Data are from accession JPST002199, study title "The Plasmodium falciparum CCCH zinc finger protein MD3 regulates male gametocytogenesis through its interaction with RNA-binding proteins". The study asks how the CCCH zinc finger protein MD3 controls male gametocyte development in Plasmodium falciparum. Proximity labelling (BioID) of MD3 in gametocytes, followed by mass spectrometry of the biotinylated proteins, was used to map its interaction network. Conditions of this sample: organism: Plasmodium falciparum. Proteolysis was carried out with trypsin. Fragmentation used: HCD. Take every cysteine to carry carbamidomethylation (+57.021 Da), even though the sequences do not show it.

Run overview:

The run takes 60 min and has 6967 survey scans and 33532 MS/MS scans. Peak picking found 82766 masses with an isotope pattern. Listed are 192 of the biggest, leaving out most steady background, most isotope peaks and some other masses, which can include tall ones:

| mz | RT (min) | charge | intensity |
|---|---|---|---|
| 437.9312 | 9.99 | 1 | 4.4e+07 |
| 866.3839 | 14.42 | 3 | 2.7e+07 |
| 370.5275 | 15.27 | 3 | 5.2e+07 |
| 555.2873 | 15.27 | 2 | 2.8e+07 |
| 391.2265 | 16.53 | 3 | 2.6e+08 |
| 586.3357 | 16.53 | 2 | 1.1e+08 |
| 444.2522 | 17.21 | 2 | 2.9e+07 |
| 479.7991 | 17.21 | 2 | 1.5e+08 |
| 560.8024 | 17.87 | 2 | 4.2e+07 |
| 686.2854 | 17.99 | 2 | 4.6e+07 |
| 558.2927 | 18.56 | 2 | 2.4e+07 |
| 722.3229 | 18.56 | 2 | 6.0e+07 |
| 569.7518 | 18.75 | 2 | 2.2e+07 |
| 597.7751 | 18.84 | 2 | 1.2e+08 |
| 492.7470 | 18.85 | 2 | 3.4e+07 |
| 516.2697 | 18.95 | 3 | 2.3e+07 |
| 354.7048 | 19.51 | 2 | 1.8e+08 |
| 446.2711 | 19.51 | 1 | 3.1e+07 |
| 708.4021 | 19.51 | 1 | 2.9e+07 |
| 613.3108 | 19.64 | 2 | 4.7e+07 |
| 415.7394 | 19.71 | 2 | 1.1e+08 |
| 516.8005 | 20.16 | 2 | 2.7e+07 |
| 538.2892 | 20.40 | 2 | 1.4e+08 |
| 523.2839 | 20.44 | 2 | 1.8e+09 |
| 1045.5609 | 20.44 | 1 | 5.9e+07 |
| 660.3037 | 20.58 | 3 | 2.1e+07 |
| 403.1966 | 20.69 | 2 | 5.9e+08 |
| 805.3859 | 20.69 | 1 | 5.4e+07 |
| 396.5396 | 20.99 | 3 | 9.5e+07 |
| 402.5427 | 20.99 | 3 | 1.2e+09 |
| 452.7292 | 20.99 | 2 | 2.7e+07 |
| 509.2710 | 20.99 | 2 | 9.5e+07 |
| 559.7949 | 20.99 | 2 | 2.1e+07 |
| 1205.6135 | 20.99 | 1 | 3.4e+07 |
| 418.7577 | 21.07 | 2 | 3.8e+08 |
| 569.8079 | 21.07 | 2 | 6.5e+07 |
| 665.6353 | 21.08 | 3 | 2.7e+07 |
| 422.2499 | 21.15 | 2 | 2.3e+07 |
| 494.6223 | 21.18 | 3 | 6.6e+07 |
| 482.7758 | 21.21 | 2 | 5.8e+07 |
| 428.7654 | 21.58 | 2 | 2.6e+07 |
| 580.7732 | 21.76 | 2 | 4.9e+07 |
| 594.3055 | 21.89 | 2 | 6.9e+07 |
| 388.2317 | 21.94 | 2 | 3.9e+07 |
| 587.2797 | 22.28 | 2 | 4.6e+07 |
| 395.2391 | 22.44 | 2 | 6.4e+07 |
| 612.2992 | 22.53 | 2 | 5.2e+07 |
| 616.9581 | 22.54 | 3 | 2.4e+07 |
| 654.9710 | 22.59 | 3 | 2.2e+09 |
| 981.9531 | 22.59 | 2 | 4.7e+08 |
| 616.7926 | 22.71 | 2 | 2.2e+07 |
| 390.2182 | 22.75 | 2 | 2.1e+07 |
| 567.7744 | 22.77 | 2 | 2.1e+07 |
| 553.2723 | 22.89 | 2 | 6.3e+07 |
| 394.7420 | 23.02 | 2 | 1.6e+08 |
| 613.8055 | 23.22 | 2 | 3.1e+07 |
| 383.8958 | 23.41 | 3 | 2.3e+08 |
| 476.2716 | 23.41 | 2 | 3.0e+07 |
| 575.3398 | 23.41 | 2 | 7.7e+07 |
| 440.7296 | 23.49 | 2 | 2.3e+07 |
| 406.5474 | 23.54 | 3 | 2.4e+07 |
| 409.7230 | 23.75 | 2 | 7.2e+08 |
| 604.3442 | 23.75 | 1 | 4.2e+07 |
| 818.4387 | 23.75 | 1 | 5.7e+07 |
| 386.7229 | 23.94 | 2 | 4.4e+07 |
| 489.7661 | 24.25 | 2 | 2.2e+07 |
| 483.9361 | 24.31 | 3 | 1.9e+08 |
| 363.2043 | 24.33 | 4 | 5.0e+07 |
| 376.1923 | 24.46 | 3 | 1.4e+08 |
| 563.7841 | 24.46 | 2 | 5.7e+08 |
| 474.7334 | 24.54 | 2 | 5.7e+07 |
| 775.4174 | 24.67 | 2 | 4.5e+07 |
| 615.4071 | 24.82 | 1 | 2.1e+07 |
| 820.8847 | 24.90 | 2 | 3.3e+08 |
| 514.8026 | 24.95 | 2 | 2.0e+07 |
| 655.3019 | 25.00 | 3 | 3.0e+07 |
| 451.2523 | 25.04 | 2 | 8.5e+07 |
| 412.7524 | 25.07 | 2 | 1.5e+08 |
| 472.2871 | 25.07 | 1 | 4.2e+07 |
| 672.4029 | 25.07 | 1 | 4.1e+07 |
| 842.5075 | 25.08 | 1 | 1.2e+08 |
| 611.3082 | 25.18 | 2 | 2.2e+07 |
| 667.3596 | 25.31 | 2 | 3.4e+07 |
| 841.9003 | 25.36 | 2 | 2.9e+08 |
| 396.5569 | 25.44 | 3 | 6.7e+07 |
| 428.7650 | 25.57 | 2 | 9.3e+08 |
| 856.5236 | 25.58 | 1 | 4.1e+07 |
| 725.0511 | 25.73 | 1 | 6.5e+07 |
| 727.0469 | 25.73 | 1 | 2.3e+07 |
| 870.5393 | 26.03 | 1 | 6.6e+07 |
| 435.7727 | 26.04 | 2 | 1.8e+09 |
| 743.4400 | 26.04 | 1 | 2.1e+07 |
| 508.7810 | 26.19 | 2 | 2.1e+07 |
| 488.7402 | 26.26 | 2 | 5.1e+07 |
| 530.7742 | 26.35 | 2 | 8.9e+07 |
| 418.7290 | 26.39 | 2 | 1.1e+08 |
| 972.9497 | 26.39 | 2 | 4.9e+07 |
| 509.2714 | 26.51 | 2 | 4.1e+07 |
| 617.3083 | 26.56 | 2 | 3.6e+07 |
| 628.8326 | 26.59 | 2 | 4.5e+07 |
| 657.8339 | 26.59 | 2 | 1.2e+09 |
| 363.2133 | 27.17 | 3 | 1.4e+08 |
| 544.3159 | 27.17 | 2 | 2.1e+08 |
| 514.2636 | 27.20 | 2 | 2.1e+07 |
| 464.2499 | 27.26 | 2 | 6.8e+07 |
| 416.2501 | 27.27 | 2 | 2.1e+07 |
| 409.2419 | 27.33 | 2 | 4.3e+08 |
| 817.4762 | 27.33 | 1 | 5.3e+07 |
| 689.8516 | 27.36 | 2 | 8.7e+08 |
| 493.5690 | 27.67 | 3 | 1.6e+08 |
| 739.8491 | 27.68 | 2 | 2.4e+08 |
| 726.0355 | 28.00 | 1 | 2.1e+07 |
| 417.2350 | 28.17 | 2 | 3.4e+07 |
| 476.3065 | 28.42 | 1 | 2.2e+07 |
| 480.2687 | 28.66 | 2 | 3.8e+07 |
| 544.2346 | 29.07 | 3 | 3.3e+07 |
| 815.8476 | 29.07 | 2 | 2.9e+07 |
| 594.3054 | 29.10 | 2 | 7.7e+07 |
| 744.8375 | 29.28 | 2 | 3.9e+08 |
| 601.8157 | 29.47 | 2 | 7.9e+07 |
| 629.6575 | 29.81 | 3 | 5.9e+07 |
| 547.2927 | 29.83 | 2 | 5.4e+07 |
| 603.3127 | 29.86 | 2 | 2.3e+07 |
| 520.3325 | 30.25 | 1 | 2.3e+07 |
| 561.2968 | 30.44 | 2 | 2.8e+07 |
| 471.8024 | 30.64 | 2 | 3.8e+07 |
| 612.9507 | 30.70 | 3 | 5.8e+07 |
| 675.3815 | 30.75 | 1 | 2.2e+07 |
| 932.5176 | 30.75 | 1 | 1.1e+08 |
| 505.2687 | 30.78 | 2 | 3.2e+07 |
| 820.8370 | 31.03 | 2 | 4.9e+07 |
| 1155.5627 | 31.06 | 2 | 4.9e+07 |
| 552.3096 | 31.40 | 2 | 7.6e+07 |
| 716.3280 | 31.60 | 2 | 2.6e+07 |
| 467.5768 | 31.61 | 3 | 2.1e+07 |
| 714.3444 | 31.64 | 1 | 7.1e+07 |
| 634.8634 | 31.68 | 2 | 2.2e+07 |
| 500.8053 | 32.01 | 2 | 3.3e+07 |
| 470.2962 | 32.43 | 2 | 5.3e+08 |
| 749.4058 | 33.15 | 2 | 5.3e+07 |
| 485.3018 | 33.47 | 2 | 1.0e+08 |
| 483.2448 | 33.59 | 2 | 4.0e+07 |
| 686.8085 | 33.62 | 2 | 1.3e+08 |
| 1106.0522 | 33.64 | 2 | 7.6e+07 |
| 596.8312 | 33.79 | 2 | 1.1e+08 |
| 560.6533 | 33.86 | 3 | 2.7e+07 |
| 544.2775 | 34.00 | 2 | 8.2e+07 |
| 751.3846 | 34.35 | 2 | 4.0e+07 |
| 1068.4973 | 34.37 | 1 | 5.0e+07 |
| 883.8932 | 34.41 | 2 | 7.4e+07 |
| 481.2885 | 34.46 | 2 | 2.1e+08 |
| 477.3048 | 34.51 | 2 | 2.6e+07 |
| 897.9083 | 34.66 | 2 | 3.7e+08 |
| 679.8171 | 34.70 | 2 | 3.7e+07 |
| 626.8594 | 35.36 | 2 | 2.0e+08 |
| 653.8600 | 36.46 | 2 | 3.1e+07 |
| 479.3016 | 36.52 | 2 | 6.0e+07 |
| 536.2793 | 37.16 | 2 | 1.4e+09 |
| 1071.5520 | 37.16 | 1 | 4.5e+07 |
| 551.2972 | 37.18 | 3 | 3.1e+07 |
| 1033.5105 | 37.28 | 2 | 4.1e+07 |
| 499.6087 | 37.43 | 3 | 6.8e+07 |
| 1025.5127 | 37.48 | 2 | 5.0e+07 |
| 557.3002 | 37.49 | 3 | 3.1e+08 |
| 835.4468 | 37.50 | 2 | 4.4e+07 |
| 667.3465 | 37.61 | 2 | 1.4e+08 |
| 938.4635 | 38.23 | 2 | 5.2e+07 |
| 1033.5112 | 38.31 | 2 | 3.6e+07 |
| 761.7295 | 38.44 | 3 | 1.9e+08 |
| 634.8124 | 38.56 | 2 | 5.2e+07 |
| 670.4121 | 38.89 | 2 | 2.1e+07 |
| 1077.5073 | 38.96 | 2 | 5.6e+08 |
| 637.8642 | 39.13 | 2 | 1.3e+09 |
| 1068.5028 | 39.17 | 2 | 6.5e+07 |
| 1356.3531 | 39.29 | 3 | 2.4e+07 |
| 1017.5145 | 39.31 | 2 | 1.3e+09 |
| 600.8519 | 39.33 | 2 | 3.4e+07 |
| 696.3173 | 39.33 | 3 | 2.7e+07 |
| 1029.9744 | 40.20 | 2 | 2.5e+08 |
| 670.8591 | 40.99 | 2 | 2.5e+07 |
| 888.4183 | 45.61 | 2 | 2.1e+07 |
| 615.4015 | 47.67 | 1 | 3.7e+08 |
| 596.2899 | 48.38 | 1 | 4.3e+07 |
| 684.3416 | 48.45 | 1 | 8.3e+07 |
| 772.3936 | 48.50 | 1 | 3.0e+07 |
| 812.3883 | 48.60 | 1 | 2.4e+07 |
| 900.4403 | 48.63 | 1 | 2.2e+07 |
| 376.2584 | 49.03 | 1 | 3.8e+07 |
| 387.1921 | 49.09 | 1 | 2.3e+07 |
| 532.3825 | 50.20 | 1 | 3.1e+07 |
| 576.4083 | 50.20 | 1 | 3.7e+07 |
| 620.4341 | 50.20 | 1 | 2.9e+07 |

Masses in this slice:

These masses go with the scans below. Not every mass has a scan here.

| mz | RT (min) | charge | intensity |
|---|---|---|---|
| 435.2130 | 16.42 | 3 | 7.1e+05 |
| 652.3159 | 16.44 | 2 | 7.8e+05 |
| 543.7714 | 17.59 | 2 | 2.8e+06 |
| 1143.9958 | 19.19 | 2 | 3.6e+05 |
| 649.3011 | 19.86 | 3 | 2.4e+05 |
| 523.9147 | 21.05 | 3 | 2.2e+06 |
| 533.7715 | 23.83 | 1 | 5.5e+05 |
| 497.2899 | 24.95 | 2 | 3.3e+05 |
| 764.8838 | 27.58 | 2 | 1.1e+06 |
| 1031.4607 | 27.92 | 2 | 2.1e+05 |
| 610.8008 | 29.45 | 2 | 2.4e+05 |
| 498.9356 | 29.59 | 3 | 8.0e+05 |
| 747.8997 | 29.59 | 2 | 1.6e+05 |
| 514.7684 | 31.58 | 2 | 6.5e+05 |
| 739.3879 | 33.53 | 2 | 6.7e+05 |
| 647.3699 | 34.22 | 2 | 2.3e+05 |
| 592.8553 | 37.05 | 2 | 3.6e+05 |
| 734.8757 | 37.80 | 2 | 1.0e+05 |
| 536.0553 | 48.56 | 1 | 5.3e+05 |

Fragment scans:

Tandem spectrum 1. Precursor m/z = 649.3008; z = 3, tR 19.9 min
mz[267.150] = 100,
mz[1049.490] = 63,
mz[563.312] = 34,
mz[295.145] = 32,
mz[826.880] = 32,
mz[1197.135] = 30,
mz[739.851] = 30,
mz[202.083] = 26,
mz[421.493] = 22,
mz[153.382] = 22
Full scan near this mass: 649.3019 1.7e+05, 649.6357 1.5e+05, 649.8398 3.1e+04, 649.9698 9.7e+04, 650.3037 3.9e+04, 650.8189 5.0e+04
Peak identities: {"y5+": 563.312, "y9+": 1049.490, "b2+": 295.145, "a2+": 267.150, "internal SN": 202.083}
Potential peptides:
* FFSSNSNIDQNESSNKK (confidence 60%)

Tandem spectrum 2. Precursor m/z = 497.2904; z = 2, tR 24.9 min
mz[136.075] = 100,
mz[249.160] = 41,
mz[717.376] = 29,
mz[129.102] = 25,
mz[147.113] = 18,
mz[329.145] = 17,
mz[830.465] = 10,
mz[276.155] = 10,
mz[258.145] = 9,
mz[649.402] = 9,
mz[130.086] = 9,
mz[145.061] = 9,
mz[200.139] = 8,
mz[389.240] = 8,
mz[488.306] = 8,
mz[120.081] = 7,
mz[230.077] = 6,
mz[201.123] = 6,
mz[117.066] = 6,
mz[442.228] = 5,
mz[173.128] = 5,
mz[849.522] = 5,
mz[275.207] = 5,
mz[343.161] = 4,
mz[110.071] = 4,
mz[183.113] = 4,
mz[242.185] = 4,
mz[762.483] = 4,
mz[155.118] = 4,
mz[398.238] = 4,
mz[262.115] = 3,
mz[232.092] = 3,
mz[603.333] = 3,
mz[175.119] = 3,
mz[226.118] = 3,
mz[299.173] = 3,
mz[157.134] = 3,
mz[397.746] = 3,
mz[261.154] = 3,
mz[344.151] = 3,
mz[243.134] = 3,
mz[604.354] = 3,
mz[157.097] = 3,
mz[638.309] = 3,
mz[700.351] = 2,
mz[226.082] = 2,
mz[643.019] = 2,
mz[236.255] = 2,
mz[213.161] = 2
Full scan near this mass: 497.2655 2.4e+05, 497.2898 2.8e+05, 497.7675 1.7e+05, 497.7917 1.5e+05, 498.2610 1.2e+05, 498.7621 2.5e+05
Peak identities: {"y1+": 147.113, "y2+": 275.207, "y5+": 649.402, "y6+": 762.483, "y7+": 849.522, "b2+": 145.061, "b3+": 232.092, "y1-H2O+": 129.102, "y1-NH3+": 130.086, "a2+": 117.066, "immonium F": 120.081}
Potential peptides:
* SGSLNFLKK (confidence 99%)

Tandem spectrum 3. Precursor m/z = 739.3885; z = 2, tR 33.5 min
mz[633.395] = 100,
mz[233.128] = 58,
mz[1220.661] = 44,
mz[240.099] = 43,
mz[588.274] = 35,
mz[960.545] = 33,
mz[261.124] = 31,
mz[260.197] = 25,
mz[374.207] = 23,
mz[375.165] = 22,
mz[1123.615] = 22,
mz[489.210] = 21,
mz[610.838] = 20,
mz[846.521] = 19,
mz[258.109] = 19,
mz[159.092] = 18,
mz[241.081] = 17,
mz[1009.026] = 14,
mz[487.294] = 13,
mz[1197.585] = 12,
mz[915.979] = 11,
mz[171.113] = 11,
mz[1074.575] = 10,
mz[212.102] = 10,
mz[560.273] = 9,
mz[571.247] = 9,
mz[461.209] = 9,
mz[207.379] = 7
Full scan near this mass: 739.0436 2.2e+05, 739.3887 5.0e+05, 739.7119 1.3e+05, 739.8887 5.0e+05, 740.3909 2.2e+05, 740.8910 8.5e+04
Peak identities: {"y2+": 260.197, "y5+": 633.395, "y8+": 960.545, "y9+": 1123.615, "y10+": 1220.661, "y10++": 610.838, "b2+": 258.109, "b2-H2O+": 240.099, "b2-NH3+": 241.081, "internal PY-CO": 233.128, "internal PY": 261.124, "internal PYI": 374.207, "internal PYN": 375.165, "internal PYIL": 487.294, "internal PYNN": 489.210, "internal PYNNV": 588.274}
Potential peptides:
* EQPYNNVPYILK (confidence 99%)

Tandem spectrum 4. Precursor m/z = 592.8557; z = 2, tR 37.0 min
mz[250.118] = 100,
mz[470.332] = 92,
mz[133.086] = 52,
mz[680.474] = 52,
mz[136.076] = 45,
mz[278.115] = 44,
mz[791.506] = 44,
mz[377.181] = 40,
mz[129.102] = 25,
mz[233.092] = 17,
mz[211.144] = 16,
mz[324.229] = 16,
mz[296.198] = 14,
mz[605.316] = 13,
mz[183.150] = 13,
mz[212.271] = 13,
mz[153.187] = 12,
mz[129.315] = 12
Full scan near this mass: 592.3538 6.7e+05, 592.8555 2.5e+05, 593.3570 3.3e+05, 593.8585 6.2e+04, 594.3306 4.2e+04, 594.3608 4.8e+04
Peak identities: {"y4+": 470.332, "y6+": 680.474, "b2+": 278.115, "b3+": 377.181, "y1-H2O+": 129.102, "y7-NH3+": 791.506, "a2+": 250.118, "internal PI-CO": 183.150, "internal PI": 211.144, "internal IPL": 324.229, "immonium Y": 136.076}
Potential peptides:
* NYVQPIPLLK (confidence 85%)

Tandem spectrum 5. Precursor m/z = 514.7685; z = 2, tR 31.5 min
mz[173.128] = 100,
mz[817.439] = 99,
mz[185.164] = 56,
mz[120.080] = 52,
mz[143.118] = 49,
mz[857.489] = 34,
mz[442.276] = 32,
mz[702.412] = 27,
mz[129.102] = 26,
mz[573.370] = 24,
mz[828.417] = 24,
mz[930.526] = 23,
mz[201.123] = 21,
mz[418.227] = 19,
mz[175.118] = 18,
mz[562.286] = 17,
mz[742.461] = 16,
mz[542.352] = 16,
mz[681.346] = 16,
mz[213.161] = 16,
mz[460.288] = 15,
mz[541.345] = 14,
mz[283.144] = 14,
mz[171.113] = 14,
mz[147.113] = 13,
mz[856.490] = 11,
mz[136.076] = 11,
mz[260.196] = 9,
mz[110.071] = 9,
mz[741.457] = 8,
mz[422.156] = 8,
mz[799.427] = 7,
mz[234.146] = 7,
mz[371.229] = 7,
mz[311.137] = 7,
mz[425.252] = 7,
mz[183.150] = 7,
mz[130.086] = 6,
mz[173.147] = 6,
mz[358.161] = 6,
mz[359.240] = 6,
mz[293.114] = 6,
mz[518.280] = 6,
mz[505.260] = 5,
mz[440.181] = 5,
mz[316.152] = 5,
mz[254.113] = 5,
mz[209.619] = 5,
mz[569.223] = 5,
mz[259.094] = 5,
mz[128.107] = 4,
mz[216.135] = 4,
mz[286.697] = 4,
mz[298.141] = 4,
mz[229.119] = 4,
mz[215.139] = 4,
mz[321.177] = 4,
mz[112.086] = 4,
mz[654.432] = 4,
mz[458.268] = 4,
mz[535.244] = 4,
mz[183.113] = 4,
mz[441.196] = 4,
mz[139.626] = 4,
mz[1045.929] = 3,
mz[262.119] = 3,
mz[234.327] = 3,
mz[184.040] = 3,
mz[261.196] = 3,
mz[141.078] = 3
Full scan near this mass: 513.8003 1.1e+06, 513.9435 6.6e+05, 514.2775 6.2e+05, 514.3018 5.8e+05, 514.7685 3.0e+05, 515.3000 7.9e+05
Peak identities: {"y1+": 147.113, "y2+": 260.196, "y4+": 518.280, "y5+": 681.346, "y6+": 828.417, "b2+": 201.123, "y1-H2O+": 129.102, "y1-NH3+": 130.086, "y3-H2O+": 371.229, "b2-H2O+": 183.113, "a2+": 173.128, "internal YEE": 422.156, "internal FYE": 440.181, "internal YEEL": 535.244, "internal FYEE": 569.223, "immonium F": 120.080, "immonium Y": 136.076}
Potential peptides:
* SIFYEELK (confidence 85%)
Further peaks fit a co-eluting peptide: AVDSLVPIGR (2+), giving b2+ 171.113, y1+ 175.118, y4+ 442.276, y5+ 541.345, y6+ 654.432, y7+ 741.457, y8+ 856.490

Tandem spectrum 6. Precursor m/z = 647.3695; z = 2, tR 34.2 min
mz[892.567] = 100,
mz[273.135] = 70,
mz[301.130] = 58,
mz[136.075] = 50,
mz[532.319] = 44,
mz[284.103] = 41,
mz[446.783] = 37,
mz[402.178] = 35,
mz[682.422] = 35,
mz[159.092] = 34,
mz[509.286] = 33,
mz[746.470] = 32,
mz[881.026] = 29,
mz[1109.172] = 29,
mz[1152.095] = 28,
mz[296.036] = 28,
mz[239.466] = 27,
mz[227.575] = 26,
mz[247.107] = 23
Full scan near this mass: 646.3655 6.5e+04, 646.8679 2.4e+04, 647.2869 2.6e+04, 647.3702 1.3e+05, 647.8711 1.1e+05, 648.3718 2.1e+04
Peak identities: {"y6+": 682.422, "y8+": 892.567, "y8++": 446.783, "b2+": 301.130, "b3+": 402.178, "b2-NH3+": 284.103, "a2+": 273.135, "immonium W": 159.092}
Potential peptides:
* NWTPLHIAITK (confidence 90%)

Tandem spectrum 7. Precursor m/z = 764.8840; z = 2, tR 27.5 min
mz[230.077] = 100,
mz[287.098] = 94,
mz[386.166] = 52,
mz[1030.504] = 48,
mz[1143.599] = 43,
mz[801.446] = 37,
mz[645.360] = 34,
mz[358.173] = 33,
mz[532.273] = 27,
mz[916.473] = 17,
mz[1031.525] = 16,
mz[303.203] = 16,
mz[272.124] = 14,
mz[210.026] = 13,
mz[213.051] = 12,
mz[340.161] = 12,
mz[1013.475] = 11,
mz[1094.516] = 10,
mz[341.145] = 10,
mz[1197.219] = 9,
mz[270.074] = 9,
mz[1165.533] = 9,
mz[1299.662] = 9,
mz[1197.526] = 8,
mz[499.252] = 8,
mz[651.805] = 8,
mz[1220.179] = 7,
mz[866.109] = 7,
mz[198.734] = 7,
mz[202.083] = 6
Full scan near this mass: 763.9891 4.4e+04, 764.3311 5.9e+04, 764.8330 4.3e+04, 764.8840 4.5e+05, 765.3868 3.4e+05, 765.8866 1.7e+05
Peak identities: {"y3+": 303.203, "y5+": 532.273, "y6+": 645.360, "y8+": 801.446, "y9+": 916.473, "y11+": 1143.599, "b2+": 230.077, "b3+": 287.098, "b4+": 386.166, "b5+": 499.252, "b2-NH3+": 213.051, "b3-NH3+": 270.074, "b11-NH3+": 1094.516, "a2+": 202.083, "a4+": 358.173, "internal DGV": 272.124}
Potential peptides:
* NDGVINDGVINDGVK (confidence 99%)

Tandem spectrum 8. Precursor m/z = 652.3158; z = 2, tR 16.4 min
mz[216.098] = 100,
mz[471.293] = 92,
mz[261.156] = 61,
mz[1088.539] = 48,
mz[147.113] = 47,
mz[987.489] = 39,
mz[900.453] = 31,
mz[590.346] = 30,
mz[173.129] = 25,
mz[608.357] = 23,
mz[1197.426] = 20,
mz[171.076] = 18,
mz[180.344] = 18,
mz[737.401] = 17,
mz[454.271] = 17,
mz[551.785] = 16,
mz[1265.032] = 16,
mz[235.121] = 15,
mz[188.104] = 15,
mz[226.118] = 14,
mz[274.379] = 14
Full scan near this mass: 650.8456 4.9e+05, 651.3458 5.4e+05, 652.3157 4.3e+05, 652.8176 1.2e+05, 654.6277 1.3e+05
Peak identities: {"y1+": 147.113, "y2+": 261.156, "y4+": 471.293, "y5+": 608.357, "y6+": 737.401, "y7+": 900.453, "y8+": 987.489, "y9+": 1088.539, "b2+": 216.098, "y4-NH3+": 454.271, "a2+": 188.104, "internal HP": 235.121}
Potential peptides:
* TNTSYEHPLNK (confidence 99%)

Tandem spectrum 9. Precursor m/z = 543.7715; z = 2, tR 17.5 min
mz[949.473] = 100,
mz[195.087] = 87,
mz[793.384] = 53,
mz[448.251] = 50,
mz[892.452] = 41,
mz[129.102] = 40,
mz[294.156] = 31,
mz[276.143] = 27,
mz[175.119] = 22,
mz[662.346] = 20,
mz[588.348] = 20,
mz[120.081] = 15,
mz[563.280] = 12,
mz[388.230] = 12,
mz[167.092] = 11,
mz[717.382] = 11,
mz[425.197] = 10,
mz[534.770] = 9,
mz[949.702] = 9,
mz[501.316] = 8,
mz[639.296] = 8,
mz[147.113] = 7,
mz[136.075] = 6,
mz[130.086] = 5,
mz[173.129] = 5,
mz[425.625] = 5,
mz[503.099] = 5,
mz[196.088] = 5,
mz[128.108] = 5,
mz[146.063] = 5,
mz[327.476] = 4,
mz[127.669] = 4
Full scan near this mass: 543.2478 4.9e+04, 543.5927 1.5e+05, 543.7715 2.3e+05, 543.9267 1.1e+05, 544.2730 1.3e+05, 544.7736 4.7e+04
Peak identities: {"y1+": 175.119, "y4+": 448.251, "y5+": 563.280, "y6+": 662.346, "y7+": 793.384, "y8+": 892.452, "y9+": 949.473, "b2+": 195.087, "b3+": 294.156, "b4+": 425.197, "b6+": 639.296, "b3-H2O+": 276.143, "a2+": 167.092, "precursor-H2O++": 534.770}
Potential peptides:
* HGVMVDATTR (confidence 99%)

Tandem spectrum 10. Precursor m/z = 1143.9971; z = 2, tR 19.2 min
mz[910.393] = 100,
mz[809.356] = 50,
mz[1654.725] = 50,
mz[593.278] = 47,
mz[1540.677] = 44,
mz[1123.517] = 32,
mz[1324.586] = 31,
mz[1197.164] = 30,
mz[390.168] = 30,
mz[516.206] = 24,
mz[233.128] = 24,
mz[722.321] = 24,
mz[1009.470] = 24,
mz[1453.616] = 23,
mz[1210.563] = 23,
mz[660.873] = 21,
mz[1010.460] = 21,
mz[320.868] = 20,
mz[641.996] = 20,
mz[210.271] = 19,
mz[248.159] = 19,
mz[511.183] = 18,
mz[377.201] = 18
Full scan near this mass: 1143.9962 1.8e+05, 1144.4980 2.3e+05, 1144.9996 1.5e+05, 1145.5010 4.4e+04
Peak identities: {"y2+": 248.159, "y3+": 377.201, "y5+": 593.278, "y6+": 722.321, "y7+": 809.356, "y8+": 910.393, "y9+": 1009.470, "y10+": 1123.517, "y11+": 1210.563, "y12+": 1324.586, "y13+": 1453.616, "y14+": 1540.677, "y15+": 1654.725, "internal PYE": 390.168}
Potential peptides:
* VSGPYENSENSNVTSESEETK (confidence 99%)

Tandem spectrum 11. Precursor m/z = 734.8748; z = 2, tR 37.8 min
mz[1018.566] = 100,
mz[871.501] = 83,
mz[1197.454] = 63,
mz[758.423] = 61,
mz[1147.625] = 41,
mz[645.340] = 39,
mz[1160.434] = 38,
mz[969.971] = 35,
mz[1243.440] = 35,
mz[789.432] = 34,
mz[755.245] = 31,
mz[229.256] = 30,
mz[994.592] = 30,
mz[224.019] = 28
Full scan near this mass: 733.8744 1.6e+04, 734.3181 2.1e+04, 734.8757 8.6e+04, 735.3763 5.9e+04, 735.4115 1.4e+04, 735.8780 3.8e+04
Peak identities: {"y5+": 645.340, "y6+": 758.423, "y7+": 871.501, "y8+": 1018.566, "y9+": 1147.625}
Potential peptides:
* SAYEFLLNENLR (confidence 90%)

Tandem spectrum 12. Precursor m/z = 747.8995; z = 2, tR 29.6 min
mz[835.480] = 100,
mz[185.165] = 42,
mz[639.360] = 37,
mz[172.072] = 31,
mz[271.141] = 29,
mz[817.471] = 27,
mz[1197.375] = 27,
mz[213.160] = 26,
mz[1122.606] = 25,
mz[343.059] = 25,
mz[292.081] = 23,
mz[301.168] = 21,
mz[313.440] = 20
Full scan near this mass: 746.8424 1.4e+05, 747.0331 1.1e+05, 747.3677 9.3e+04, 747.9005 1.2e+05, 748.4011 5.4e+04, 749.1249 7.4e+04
Peak identities: {"y6+": 639.360, "y8+": 835.480, "y11+": 1122.606, "b2+": 213.160, "a2+": 185.165, "internal CM": 292.081}
Potential peptides:
* VLCMGVPVGHANLK (confidence 90%)

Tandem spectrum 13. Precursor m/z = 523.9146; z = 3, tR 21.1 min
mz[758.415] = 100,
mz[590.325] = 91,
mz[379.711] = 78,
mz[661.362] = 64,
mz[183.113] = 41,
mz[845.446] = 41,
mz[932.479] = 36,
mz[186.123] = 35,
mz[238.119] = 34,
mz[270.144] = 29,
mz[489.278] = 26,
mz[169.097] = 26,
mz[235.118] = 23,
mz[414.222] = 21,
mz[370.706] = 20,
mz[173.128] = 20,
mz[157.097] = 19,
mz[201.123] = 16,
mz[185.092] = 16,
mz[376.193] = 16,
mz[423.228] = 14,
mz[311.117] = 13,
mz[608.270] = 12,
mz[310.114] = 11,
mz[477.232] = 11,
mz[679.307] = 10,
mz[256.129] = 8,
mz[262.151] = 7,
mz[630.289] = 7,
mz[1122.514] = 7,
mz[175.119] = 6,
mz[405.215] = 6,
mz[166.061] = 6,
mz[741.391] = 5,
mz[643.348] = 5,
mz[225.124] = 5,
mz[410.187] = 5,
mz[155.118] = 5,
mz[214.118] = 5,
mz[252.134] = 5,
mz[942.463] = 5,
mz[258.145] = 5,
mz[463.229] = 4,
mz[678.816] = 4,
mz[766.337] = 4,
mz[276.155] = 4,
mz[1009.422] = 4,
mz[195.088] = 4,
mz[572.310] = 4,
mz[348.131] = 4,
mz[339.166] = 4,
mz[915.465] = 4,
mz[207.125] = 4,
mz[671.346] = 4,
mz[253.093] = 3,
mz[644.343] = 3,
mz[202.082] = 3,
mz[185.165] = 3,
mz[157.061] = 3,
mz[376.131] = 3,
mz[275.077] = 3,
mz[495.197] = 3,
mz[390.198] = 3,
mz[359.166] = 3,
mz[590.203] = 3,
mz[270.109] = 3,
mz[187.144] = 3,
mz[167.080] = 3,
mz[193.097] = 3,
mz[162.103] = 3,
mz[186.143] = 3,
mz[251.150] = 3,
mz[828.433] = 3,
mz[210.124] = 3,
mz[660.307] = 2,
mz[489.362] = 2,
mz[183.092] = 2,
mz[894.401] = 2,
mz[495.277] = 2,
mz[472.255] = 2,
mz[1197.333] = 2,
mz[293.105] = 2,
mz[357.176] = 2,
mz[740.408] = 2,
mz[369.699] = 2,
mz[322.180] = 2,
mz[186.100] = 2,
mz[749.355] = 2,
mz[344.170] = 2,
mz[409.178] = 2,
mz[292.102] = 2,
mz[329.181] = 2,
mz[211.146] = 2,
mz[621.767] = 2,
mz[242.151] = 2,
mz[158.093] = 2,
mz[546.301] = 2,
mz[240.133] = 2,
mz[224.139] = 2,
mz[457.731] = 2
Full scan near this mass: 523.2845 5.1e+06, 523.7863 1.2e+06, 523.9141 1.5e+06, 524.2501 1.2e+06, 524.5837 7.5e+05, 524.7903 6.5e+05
Peak identities: {"y2+": 276.155, "y3+": 390.198, "y4+": 477.232, "y5+": 608.270, "y6+": 679.307, "y7+": 766.337, "y8+": 894.401, "y9+": 1009.422, "y10+": 1122.514, "y11++": 630.289, "y12++": 678.816, "b2+": 214.118, "y2-H2O+": 258.145, "y11-NH3++": 621.767, "a2+": 186.123}
Potential peptides:
* NVPHLDQSAMSNEK (confidence 90%)
Further peaks fit a co-eluting peptide: LSSPATLNSR (2+), giving y1+ 175.119, b2+ 201.123, y2+ 262.151, y3+ 376.193, y4+ 489.278, y5+ 590.325, y6+ 661.362, y7+ 758.415, y8+ 845.446, y9+ 932.479

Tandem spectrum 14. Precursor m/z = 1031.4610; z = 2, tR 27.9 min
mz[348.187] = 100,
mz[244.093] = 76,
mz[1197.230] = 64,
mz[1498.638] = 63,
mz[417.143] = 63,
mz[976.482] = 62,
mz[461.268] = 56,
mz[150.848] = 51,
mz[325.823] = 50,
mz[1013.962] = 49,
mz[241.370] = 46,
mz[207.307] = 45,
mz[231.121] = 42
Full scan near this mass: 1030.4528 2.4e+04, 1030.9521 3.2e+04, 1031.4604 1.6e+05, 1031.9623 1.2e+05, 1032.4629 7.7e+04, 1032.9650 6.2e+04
Peak identities: {"y3+": 348.187, "y4+": 461.268, "y9+": 976.482, "b3+": 417.143}
Potential peptides:
* (ac)-MENLNNDNVNANTDISNK (confidence 60%)

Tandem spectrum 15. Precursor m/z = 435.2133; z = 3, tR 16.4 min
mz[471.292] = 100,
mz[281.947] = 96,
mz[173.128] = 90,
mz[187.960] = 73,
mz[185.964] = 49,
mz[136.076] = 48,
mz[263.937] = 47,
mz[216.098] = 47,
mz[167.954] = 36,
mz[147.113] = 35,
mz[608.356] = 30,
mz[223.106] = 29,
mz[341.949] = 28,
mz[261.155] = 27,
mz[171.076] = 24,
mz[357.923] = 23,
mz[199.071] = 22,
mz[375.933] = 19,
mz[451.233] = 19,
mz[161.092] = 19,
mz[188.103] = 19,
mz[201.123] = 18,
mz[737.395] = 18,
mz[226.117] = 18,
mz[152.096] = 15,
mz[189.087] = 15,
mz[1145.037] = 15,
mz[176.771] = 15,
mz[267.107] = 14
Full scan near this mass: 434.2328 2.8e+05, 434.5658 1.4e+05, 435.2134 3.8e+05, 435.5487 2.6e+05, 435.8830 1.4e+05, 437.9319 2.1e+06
The same neutral mass as scan 8, in a different charge state and at about the same time. Shared peaks include that scan's b2+, y1+, y2+, y4+, y5+ and y6+.
Peak identities: {"y1+": 147.113, "y2+": 261.155, "y4+": 471.292, "y5+": 608.356, "y6+": 737.395, "b2+": 216.098, "b2-NH3+": 199.071, "a2+": 188.103, "immonium Y": 136.076}
Potential peptides:
* TNTSYEHPLNK (confidence 99%)

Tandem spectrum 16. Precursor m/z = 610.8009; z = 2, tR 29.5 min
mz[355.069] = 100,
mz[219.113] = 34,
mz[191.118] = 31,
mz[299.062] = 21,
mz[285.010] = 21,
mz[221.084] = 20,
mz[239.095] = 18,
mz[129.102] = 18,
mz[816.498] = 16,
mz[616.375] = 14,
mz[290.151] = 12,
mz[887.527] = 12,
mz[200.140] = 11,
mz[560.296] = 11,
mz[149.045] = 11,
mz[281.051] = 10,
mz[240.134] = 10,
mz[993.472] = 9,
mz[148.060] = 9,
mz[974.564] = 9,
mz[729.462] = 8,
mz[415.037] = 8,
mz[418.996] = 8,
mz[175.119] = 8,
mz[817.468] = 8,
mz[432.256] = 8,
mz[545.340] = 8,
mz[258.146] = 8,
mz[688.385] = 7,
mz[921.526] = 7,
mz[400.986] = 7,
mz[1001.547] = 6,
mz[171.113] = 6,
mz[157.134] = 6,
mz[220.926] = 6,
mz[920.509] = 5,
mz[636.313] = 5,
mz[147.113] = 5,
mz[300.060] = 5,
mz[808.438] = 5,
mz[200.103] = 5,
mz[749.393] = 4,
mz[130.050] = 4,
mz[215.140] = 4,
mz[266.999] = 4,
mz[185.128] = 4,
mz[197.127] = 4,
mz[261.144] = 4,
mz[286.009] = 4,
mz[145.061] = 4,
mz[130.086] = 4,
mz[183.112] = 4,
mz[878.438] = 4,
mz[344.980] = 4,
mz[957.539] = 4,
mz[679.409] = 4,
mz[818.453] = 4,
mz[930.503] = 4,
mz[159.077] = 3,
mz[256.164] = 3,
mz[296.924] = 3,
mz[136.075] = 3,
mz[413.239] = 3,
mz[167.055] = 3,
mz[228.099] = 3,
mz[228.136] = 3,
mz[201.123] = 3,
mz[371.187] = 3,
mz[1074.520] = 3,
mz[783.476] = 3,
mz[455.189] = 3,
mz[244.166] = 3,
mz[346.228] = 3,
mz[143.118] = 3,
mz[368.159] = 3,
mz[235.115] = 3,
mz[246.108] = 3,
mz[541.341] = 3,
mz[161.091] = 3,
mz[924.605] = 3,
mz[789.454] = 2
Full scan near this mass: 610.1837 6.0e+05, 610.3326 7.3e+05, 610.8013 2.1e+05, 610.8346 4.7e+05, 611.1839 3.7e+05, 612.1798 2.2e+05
Peak identities: {"y1+": 175.119, "y5+": 636.313, "y6+": 749.393, "y7+": 878.438, "y8+": 993.472, "b2+": 228.136, "a2+": 200.140}
Potential peptides:
* NLDELTLCSR (confidence 90%)

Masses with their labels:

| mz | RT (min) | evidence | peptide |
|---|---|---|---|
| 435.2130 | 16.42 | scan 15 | TNTSYEHPLNK |
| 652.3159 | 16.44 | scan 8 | TNTSYEHPLNK |
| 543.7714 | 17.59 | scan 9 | HGVMVDATTR |
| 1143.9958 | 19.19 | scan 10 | VSGPYENSENSNVTSESEETK |
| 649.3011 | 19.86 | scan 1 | FFSSNSNIDQNESSNKK (uncertain) |
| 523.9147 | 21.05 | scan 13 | NVPHLDQSAMSNEK |
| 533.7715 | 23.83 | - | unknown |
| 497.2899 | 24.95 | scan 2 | SGSLNFLKK |
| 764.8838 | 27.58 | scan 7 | NDGVINDGVINDGVK |
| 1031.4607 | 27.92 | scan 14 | (ac)-MENLNNDNVNANTDISNK (uncertain) |
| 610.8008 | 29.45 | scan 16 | NLDELTLCSR |
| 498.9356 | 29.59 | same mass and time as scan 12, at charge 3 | VLCMGVPVGHANLK |
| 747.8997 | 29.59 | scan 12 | VLCMGVPVGHANLK |
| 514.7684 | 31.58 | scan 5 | SIFYEELK |
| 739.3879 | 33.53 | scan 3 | EQPYNNVPYILK |
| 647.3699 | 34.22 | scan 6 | NWTPLHIAITK |
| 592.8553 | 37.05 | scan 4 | NYVQPIPLLK |
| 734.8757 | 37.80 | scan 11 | SAYEFLLNENLR |
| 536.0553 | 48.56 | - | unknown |